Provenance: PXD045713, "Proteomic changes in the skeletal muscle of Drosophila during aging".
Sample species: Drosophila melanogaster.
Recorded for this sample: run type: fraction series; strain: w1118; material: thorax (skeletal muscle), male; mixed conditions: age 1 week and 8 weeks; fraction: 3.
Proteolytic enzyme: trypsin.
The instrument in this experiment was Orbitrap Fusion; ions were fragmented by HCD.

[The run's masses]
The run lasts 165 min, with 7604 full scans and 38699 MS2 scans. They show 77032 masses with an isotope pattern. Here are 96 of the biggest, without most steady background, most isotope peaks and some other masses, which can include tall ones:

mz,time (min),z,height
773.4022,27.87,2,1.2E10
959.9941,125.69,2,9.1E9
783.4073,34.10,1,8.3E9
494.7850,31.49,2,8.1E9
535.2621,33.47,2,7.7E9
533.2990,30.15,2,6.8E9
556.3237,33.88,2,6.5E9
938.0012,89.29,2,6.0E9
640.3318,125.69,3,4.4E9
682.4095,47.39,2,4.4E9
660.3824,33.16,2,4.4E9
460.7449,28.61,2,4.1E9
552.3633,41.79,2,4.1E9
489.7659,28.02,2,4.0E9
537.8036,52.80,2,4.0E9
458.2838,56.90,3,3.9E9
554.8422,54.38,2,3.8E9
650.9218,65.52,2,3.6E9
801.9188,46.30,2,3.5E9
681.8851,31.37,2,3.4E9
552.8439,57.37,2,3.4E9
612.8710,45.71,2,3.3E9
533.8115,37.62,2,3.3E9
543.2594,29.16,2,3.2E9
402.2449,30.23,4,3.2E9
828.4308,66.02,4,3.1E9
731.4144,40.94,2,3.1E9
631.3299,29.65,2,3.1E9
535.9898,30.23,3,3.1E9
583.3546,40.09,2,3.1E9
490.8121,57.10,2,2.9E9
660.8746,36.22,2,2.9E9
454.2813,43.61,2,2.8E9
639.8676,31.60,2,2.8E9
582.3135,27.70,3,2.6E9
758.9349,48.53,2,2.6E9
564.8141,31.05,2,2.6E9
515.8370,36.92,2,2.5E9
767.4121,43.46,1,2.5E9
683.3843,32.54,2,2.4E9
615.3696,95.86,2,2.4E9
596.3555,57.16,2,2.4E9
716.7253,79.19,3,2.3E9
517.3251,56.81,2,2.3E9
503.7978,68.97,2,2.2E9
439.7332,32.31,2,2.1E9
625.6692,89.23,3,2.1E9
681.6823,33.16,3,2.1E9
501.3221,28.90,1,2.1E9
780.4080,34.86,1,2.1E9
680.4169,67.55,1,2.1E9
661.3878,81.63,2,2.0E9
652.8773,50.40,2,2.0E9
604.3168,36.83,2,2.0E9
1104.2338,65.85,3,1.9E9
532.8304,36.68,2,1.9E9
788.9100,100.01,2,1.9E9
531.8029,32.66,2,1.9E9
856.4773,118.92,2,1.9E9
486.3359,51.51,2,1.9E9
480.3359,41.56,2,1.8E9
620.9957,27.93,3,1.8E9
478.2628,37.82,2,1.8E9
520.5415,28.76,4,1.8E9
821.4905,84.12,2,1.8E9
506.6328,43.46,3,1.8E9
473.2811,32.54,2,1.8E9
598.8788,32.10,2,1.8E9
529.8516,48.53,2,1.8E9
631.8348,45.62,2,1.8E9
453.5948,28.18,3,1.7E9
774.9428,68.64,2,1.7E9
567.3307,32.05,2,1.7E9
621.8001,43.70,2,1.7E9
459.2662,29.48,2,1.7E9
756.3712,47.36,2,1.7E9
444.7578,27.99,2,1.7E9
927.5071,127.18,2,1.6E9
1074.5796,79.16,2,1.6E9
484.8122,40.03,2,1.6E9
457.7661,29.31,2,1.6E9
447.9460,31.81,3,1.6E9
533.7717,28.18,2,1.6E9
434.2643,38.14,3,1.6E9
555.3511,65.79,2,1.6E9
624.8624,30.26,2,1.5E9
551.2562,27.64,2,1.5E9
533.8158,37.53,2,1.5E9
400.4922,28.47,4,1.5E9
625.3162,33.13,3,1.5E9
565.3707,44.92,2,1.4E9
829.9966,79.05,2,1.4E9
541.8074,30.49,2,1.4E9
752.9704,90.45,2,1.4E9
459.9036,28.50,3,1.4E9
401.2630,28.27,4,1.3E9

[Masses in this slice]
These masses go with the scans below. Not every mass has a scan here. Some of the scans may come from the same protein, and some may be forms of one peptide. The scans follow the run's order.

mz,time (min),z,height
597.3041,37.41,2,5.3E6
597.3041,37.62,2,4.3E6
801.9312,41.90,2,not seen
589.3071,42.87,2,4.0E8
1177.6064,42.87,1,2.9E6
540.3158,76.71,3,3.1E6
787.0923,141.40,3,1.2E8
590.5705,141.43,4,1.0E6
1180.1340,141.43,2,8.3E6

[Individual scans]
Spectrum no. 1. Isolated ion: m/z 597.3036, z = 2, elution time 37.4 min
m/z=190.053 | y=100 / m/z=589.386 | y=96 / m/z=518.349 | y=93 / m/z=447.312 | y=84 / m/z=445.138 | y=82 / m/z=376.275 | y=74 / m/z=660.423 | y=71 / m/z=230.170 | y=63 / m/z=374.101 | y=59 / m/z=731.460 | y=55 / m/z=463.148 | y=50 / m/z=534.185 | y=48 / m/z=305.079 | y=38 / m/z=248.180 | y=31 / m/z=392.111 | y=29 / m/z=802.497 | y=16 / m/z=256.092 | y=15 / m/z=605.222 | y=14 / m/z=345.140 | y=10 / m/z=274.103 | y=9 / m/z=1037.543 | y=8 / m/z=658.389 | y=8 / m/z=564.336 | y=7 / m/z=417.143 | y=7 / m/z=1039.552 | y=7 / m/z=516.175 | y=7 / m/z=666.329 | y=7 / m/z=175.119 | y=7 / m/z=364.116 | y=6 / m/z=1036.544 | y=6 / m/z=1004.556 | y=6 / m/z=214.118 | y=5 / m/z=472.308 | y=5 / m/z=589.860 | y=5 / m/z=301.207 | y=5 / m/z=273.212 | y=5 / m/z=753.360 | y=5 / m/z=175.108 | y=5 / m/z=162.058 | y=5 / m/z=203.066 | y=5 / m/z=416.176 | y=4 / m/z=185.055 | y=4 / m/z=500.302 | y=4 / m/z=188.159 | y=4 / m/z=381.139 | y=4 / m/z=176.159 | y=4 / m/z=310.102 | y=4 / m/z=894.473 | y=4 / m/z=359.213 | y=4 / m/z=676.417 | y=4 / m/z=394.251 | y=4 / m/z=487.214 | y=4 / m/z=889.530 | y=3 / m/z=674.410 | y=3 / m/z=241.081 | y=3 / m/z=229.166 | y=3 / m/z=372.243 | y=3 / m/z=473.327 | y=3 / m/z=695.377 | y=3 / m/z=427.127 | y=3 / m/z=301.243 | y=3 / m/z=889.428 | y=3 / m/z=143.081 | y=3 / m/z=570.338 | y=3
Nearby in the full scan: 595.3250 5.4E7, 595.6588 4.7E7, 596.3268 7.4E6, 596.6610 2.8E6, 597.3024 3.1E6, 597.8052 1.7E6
Ions assigned:
* 376.275 = y(1)
* 447.312 = y(2)
* 518.349 = y(3)
* 589.386 = y(4)
* 660.423 = y(5)
* 731.460 = y(6)
* 802.497 = y(7)
* 889.530 = y(8)
* 1004.556 = y(9)
* 190.053 = b(1)
* 305.079 = b(2)
* 392.111 = b(3)
* 463.148 = b(4)
* 534.185 = b(5)
* 605.222 = b(6)
* 241.081 = b(2)-CH4SO
* 374.101 = b(3)-H2O
* 445.138 = b(4)-H2O
* 516.175 = b(5)-H2O
* 162.058 = a(1)
* 364.116 = a(3)
* 143.081 = int(AA)
* 185.055 = int(DS-H2O)
* 203.066 = int(DS)
* 214.118 = int(AAA)
* 256.092 = int(DSA-H2O)
* 274.103 = int(DSA)
* 345.140 = int(DSAA)
* 230.170 = intact tag
Interpretation: [+42.0106]-M[+15.9949]DSAAAAAAK[+229.1629] (firm)
Source protein: Calbindin-32 (Cbp53E, P41044)

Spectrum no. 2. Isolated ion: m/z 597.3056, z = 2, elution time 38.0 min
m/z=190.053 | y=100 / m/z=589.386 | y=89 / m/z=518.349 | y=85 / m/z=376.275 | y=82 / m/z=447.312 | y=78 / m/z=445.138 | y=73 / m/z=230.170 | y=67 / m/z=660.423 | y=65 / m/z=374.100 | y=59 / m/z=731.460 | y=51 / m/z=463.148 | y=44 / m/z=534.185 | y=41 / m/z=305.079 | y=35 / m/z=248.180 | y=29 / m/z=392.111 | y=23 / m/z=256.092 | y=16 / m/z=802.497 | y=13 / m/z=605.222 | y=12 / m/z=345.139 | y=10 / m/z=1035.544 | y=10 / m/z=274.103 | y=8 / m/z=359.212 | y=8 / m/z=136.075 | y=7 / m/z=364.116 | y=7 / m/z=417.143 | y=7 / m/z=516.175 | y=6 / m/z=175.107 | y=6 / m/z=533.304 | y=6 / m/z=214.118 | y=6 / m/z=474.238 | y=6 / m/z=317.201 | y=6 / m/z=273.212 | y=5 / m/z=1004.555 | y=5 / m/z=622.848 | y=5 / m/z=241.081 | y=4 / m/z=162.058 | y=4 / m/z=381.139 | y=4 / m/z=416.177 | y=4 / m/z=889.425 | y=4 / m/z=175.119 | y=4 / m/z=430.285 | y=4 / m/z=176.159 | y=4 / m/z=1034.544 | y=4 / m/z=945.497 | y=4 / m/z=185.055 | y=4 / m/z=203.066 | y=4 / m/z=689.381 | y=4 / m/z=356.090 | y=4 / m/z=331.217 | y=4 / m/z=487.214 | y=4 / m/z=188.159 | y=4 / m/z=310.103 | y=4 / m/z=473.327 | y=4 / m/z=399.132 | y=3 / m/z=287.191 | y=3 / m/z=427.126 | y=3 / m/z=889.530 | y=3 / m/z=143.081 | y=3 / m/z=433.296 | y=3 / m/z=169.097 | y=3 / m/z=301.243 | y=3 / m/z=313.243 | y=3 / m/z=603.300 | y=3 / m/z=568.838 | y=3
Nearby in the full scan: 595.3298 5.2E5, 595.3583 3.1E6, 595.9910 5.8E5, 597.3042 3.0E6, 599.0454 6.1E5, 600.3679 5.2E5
The same precursor as scan 1. Recurring here: that scan's y(2), y(3), y(4), y(5), y(6), y(7), y(8) and y(9).
Ions assigned:
* 376.275 = y(1)
* 447.312 = y(2)
* 518.349 = y(3)
* 589.386 = y(4)
* 660.423 = y(5)
* 731.460 = y(6)
* 802.497 = y(7)
* 889.530 = y(8)
* 1004.555 = y(9)
* 190.053 = b(1)
* 305.079 = b(2)
* 392.111 = b(3)
* 463.148 = b(4)
* 534.185 = b(5)
* 605.222 = b(6)
* 430.285 = y(2)-NH3
* 241.081 = b(2)-CH4SO
* 374.100 = b(3)-H2O
* 445.138 = b(4)-H2O
* 516.175 = b(5)-H2O
* 162.058 = a(1)
* 364.116 = a(3)
* 143.081 = int(AA)
* 185.055 = int(DS-H2O)
* 203.066 = int(DS)
* 214.118 = int(AAA)
* 256.092 = int(DSA-H2O)
* 274.103 = int(DSA)
* 345.139 = int(DSAA)
* 230.170 = intact tag
Interpretation: [+42.0106]-M[+15.9949]DSAAAAAAK[+229.1629] (firm)
Source protein: Calbindin-32 (Cbp53E, P41044)

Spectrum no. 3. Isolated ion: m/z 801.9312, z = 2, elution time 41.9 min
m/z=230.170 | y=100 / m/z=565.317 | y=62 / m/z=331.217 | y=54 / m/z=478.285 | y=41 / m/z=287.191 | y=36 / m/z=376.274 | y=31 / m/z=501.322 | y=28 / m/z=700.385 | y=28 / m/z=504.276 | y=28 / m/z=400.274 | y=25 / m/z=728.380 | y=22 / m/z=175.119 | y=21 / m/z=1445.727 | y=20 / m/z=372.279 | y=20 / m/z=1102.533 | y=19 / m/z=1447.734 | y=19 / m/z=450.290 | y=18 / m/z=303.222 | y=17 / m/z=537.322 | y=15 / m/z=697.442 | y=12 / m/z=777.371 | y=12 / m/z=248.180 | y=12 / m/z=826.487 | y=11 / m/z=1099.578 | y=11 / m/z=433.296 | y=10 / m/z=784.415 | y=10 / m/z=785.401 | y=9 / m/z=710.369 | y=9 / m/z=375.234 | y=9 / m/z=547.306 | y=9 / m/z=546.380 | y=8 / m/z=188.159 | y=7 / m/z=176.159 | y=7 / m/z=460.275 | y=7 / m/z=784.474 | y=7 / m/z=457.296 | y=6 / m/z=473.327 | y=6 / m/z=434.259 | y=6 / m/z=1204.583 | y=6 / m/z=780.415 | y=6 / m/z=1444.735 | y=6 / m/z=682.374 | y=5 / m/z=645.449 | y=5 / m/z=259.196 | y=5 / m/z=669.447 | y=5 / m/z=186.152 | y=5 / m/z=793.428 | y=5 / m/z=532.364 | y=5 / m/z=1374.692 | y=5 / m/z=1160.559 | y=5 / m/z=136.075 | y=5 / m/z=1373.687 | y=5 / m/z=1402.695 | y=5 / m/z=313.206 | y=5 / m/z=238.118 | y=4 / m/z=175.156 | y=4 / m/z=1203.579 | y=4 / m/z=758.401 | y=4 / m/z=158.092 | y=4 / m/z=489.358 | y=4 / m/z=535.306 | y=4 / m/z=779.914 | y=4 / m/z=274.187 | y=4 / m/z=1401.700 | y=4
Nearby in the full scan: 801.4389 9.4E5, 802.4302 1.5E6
Ions assigned:
* 175.119 = y(1)
* 274.187 = y(2)
* 375.234 = y(3)
* 504.276 = y(4)
* 777.371 = y(7)
* 1102.533 = y(10)
* 1203.579 = y(11)
* 287.191 = b(1)
* 400.274 = b(2)
* 501.322 = b(3)
* 697.442 = b(5)
* 826.487 = b(6)
* 1099.578 = b(9)
* 158.092 = y(1)-NH3
* 259.196 = a(1)
* 372.279 = a(2)
* 473.327 = a(3)
* 669.447 = a(5)
* 230.170 = intact tag
* 1204.583 = y(11) iso1
Interpretation: [+229.1629]-GITPVEGTDETVR (firm)
Source protein: LIM domain-containing protein jub (jub, Q9VY77)

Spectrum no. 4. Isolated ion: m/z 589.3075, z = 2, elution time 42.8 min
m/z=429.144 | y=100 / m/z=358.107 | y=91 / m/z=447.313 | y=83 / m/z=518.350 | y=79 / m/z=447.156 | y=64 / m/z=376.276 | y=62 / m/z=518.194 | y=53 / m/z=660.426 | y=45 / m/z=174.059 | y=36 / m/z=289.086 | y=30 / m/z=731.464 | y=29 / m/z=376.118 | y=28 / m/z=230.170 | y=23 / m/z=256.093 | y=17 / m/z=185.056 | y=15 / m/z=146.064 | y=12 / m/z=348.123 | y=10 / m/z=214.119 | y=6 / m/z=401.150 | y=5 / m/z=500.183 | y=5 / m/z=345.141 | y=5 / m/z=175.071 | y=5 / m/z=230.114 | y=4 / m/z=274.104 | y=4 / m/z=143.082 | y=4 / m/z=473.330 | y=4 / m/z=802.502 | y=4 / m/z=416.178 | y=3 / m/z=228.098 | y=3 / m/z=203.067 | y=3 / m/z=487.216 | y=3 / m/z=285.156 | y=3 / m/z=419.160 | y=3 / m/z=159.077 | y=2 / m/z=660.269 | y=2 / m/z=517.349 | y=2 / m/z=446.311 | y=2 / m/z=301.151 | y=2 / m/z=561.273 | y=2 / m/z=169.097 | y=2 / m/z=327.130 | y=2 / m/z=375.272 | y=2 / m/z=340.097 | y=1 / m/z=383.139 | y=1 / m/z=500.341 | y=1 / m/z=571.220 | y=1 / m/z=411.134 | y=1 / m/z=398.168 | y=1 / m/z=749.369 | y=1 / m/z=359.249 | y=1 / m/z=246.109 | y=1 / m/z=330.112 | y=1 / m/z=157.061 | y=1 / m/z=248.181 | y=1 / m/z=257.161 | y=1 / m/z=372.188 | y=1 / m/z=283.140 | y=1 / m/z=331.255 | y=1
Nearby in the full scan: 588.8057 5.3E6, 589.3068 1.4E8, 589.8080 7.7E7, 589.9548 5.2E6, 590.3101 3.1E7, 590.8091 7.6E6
Compared with scan 1, this peptide measures about 15.99 Da lighter. The peaks in common include that scan's y(1), y(2), y(3), y(5), y(6) and y(7). Moved by the same mass: that scan's b(1) to 174.059, b(2) to 289.086, b(3) to 376.118, b(4) to 447.156, b(5) to 518.194.
Ions assigned:
* 376.276 = y(1)
* 447.313 = y(2)
* 518.350 = y(3)
* 660.426 = y(5)
* 731.464 = y(6)
* 802.502 = y(7)
* 174.059 = b(1)
* 289.086 = b(2)
* 376.118 = b(3)
* 447.156 = b(4)
* 518.194 = b(5)
* 660.269 = b(7)
* 359.249 = y(1)-NH3
* 500.341 = y(3)-H2O
* 358.107 = b(3)-H2O
* 429.144 = b(4)-H2O
* 500.183 = b(5)-H2O
* 571.220 = b(6)-H2O
* 146.064 = a(1)
* 348.123 = a(3)
* 419.160 = a(4)
* 143.082 = int(AA)
* 159.077 = int(SA)
* 175.071 = int(DS-CO)
* 185.056 = int(DS-H2O)
* 203.067 = int(DS)
* 214.119 = int(AAA)
* 230.114 = int(SAA)
* 256.093 = int(DSA-H2O)
* 274.104 = int(DSA)
* 285.156 = int(AAAA)
* 301.151 = int(SAAA)
* 345.141 = int(DSAA)
* 230.170 = intact tag
Interpretation: [+42.0106]-MDSAAAAAAK[+229.1629] (firm)
Source protein: Calbindin-32 (Cbp53E, P41044)

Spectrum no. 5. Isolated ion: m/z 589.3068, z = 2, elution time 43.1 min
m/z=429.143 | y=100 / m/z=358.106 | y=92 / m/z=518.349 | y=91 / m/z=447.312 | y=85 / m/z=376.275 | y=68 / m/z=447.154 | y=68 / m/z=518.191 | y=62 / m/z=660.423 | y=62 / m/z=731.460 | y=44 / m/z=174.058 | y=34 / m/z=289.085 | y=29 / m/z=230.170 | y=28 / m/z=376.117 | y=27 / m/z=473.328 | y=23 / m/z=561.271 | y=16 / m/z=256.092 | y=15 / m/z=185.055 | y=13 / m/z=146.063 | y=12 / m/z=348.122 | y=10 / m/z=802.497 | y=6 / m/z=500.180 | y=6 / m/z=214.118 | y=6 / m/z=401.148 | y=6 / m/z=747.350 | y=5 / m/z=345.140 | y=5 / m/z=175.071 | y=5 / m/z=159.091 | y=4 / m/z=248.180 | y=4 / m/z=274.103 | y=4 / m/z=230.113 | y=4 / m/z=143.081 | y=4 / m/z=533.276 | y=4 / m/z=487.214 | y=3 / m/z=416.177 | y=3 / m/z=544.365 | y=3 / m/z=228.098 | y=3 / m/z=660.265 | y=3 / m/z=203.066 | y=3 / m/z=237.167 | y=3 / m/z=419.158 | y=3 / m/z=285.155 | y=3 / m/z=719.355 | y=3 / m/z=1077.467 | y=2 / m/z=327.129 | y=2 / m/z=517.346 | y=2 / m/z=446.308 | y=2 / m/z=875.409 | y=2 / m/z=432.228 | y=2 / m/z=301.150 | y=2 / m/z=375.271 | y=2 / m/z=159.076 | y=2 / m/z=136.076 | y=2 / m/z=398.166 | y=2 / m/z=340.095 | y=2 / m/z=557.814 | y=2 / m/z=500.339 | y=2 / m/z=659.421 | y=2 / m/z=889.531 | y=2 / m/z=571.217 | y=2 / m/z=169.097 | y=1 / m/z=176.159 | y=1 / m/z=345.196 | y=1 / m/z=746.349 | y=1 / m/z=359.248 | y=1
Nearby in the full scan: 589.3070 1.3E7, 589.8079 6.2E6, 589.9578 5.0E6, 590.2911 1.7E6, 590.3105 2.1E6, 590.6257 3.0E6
The same precursor as scan 4 and at about the same time. The peaks in common include that scan's b(5), b(7), y(1), y(2), y(3), y(5), y(6) and y(7).
Ions assigned:
* 376.275 = y(1)
* 447.312 = y(2)
* 518.349 = y(3)
* 660.423 = y(5)
* 731.460 = y(6)
* 802.497 = y(7)
* 889.531 = y(8)
* 174.058 = b(1)
* 289.085 = b(2)
* 376.117 = b(3)
* 447.154 = b(4)
* 518.191 = b(5)
* 660.265 = b(7)
* 359.248 = y(1)-NH3
* 500.339 = y(3)-H2O
* 358.106 = b(3)-H2O
* 429.143 = b(4)-H2O
* 500.180 = b(5)-H2O
* 571.217 = b(6)-H2O
* 146.063 = a(1)
* 348.122 = a(3)
* 419.158 = a(4)
* 143.081 = int(AA)
* 159.076 = int(SA)
* 175.071 = int(DS-CO)
* 185.055 = int(DS-H2O)
* 203.066 = int(DS)
* 214.118 = int(AAA)
* 230.113 = int(SAA)
* 256.092 = int(DSA-H2O)
* 274.103 = int(DSA)
* 285.155 = int(AAAA)
* 301.150 = int(SAAA)
* 345.140 = int(DSAA)
* 230.170 = intact tag
Interpretation: [+42.0106]-MDSAAAAAAK[+229.1629] (firm)
Source protein: Calbindin-32 (Cbp53E, P41044)
Probable second peptide in the scan: [+229.1629]-DSEWQSDM[+15.9949]APK[+229.1629], charge 3, m/z 589.96; its peaks: b(2) 432.228, y(2) 473.328, y(3) 544.365, b(3) 561.271, b(4) 747.350, b(5) 875.409, b(7) 1077.467

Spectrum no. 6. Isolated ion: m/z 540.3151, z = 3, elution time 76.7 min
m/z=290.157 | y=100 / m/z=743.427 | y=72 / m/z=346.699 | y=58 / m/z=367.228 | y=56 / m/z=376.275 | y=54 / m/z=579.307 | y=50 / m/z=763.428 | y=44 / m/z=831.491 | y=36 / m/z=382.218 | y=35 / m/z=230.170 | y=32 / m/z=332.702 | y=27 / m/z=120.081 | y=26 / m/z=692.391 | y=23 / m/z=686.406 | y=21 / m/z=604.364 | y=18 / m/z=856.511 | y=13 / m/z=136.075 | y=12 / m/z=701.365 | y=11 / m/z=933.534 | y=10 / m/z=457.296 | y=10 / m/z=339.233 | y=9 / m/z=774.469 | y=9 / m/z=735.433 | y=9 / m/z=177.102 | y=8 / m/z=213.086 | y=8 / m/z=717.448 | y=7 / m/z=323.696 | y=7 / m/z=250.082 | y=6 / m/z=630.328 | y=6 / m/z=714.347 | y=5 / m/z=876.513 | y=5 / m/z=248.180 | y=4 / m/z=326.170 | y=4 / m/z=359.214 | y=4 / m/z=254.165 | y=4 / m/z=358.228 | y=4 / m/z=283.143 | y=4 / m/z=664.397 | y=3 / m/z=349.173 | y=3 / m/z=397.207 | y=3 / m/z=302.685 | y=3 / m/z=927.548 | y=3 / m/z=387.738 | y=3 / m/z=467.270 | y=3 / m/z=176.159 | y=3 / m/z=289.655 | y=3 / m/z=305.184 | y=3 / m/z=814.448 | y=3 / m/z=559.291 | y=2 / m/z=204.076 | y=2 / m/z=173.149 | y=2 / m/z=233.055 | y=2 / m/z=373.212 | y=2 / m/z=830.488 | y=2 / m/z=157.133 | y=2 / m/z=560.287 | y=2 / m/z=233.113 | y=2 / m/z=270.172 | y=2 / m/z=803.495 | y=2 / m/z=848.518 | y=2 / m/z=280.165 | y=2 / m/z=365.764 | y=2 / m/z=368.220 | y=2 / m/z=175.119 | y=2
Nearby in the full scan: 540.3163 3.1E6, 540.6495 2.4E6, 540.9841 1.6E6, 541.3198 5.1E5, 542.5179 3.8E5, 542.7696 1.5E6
Ions assigned:
* 376.275 = y(1)
* 270.172 = y(2)²⁺
* 686.406 = y(3)
* 743.427 = y(4)
* 856.511 = y(5)
* 927.548 = y(6)
* 367.228 = b(1)
* 579.307 = b(3)
* 290.157 = b(3)²⁺
* 692.391 = b(4)
* 346.699 = b(4)²⁺
* 763.428 = b(5)
* 382.218 = b(5)²⁺
* 876.513 = b(6)
* 933.534 = b(7)
* 467.270 = b(7)²⁺
* 373.212 = b(5)-H2O²⁺
* 339.233 = a(1)
* 664.397 = a(4)
* 735.433 = a(5)
* 848.518 = a(6)
* 213.086 = int(PD)
* 326.170 = int(PDL)
* 397.207 = int(PDLA)
* 120.081 = imm(F)
* 136.075 = imm(Y)
* 230.170 = intact tag
Interpretation: [+229.1629]-HPDLALGFYK[+229.1629] (firm)
Source protein: Gamma-soluble NSF attachment protein (gammaSnap2, Q9VH25)

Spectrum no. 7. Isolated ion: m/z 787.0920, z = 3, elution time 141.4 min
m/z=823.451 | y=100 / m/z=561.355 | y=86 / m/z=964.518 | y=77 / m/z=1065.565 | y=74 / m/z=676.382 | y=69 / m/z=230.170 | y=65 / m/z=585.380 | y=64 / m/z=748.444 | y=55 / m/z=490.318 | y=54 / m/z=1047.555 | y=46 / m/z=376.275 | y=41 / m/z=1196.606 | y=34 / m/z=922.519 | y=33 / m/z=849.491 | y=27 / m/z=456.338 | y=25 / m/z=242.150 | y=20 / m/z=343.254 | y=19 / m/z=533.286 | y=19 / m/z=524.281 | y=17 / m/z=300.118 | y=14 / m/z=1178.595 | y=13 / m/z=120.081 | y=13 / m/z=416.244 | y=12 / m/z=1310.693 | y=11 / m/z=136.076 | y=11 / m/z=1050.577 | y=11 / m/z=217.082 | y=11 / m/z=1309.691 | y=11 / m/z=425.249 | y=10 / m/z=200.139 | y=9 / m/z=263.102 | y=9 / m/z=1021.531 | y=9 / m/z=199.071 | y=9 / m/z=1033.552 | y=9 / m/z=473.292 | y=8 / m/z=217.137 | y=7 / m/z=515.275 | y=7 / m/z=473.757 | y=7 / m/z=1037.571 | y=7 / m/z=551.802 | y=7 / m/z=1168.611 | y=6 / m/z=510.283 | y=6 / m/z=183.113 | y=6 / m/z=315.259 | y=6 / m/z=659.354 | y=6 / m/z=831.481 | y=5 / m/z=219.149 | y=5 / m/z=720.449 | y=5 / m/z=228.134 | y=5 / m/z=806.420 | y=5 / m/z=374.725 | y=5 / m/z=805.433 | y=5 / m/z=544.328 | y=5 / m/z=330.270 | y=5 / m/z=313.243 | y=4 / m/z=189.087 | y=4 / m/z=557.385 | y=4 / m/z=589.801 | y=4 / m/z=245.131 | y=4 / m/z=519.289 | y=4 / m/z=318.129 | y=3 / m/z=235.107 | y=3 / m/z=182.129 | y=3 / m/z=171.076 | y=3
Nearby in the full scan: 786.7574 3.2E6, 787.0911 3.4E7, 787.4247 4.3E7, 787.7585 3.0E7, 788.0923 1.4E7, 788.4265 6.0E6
Ions assigned:
* 376.275 = y(1)
* 490.318 = y(2)
* 561.355 = y(3)
* 676.382 = y(4)
* 823.451 = y(5)
* 922.519 = y(6)
* 1050.577 = y(7)
* 806.420 = y(12)²⁺
* 343.254 = b(1)
* 456.338 = b(2)
* 585.380 = b(3)
* 748.444 = b(4)
* 849.491 = b(5)
* 964.518 = b(6)
* 1065.565 = b(7)
* 1196.606 = b(8)
* 1309.691 = b(9)
* 473.292 = y(2)-NH3
* 544.328 = y(3)-NH3
* 659.354 = y(4)-NH3
* 805.433 = y(5)-H2O
* 1033.552 = y(7)-NH3
* 831.481 = b(5)-H2O
* 1047.555 = b(7)-H2O
* 1178.595 = b(8)-H2O
* 315.259 = a(1)
* 557.385 = a(3)
* 720.449 = a(4)
* 1037.571 = a(7)
* 1168.611 = a(8)
* 189.087 = int(TD-CO)
* 199.071 = int(TD-H2O)
* 200.139 = int(QV-CO)
* 217.082 = int(TD)
* 217.137 = int(ML-CO)
* 228.134 = int(QV)
* 235.107 = int(FD-CO)
* 242.150 = int(LQ)
* 245.131 = int(ML)
* 263.102 = int(FD)
* 300.118 = int(TDT-H2O)
* 318.129 = int(TDT)
* 120.081 = imm(F)
* 136.076 = imm(Y)
* 230.170 = intact tag
* 1310.693 = b(9) iso1
Interpretation: [+229.1629]-LIEYTDTMLQVFDANK[+229.1629] (firm)
Source protein: Calbindin-32 (Cbp53E, P41044)

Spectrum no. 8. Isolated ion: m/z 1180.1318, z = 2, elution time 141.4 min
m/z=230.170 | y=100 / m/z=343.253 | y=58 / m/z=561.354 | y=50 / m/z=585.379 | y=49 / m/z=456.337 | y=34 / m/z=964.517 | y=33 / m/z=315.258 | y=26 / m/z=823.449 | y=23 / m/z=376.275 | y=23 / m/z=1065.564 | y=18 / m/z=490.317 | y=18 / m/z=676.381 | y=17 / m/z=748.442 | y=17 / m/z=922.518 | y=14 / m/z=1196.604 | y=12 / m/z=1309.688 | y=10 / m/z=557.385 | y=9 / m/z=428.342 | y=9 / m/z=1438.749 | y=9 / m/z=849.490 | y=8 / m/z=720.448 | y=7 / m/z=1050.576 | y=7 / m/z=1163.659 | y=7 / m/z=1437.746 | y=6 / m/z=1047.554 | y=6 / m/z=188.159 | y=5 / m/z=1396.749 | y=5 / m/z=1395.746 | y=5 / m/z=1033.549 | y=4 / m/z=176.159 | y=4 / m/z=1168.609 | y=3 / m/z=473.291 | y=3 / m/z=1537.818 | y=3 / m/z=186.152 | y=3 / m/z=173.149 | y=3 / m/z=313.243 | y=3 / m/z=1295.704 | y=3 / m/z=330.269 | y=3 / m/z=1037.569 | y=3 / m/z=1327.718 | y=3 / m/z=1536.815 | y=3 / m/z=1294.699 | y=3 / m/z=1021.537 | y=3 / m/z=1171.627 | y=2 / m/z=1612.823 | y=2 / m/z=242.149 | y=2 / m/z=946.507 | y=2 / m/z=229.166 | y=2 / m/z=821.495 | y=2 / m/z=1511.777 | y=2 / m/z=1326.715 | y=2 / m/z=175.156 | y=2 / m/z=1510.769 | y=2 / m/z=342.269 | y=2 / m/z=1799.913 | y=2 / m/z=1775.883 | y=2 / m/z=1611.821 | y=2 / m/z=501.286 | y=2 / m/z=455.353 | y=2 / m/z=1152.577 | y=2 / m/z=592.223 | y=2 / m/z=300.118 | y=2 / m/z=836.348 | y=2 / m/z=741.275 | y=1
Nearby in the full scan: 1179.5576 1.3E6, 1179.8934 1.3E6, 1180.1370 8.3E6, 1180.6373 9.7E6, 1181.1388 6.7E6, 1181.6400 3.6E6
Same neutral mass as scan 7, at another charge and at about the same time. Recurring here: scan 7's b(9), y(1), y(2), y(3), y(4), y(5), y(6) and y(7).
Ions assigned:
* 376.275 = y(1)
* 490.317 = y(2)
* 561.354 = y(3)
* 676.381 = y(4)
* 823.449 = y(5)
* 922.518 = y(6)
* 1050.576 = y(7)
* 1163.659 = y(8)
* 1294.699 = y(9)
* 1395.746 = y(10)
* 1510.769 = y(11)
* 1611.821 = y(12)
* 343.253 = b(1)
* 456.337 = b(2)
* 585.379 = b(3)
* 748.442 = b(4)
* 849.490 = b(5)
* 964.517 = b(6)
* 1065.564 = b(7)
* 1196.604 = b(8)
* 1309.688 = b(9)
* 1437.746 = b(10)
* 1536.815 = b(11)
* 473.291 = y(2)-NH3
* 1033.549 = y(7)-NH3
* 946.507 = b(6)-H2O
* 1047.554 = b(7)-H2O
* 315.258 = a(1)
* 428.342 = a(2)
* 557.385 = a(3)
* 720.448 = a(4)
* 821.495 = a(5)
* 1037.569 = a(7)
* 1168.609 = a(8)
* 1171.627 = precursor-NH3²⁺
* 242.149 = int(LQ)
* 230.170 = intact tag
* 1295.704 = y(9) iso1
* 1396.749 = y(10) iso1
* 1438.749 = b(10) iso1
* 1511.777 = y(11) iso1
* 1537.818 = b(11) iso1
* 1612.823 = y(12) iso1
Interpretation: [+229.1629]-LIEYTDTMLQVFDANK[+229.1629] (firm)
Source protein: Calbindin-32 (Cbp53E, P41044)

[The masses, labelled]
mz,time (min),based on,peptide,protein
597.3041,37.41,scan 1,[+42.0106]-M[+15.9949]DSAAAAAAK[+229.1629],Cbp53E
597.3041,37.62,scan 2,[+42.0106]-M[+15.9949]DSAAAAAAK[+229.1629],Cbp53E
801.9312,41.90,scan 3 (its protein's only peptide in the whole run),[+229.1629]-GITPVEGTDETVR,jub (rests on one peptide)
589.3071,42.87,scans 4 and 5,[+42.0106]-MDSAAAAAAK[+229.1629],Cbp53E
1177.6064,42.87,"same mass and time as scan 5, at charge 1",[+42.0106]-MDSAAAAAAK[+229.1629],Cbp53E
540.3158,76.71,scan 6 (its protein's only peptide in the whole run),[+229.1629]-HPDLALGFYK[+229.1629],gammaSnap2 (rests on one peptide)
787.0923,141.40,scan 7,[+229.1629]-LIEYTDTMLQVFDANK[+229.1629],Cbp53E
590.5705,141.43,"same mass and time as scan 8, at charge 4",[+229.1629]-LIEYTDTMLQVFDANK[+229.1629],Cbp53E
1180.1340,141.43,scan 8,[+229.1629]-LIEYTDTMLQVFDANK[+229.1629],Cbp53E

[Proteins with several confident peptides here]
- Scans 1, 2, 4, 5, 7 and 8: 2 peptides of Calbindin-32 (Cbp53E, P41044). These scans cover residues 1-10 and 178-193 of its 310 residues.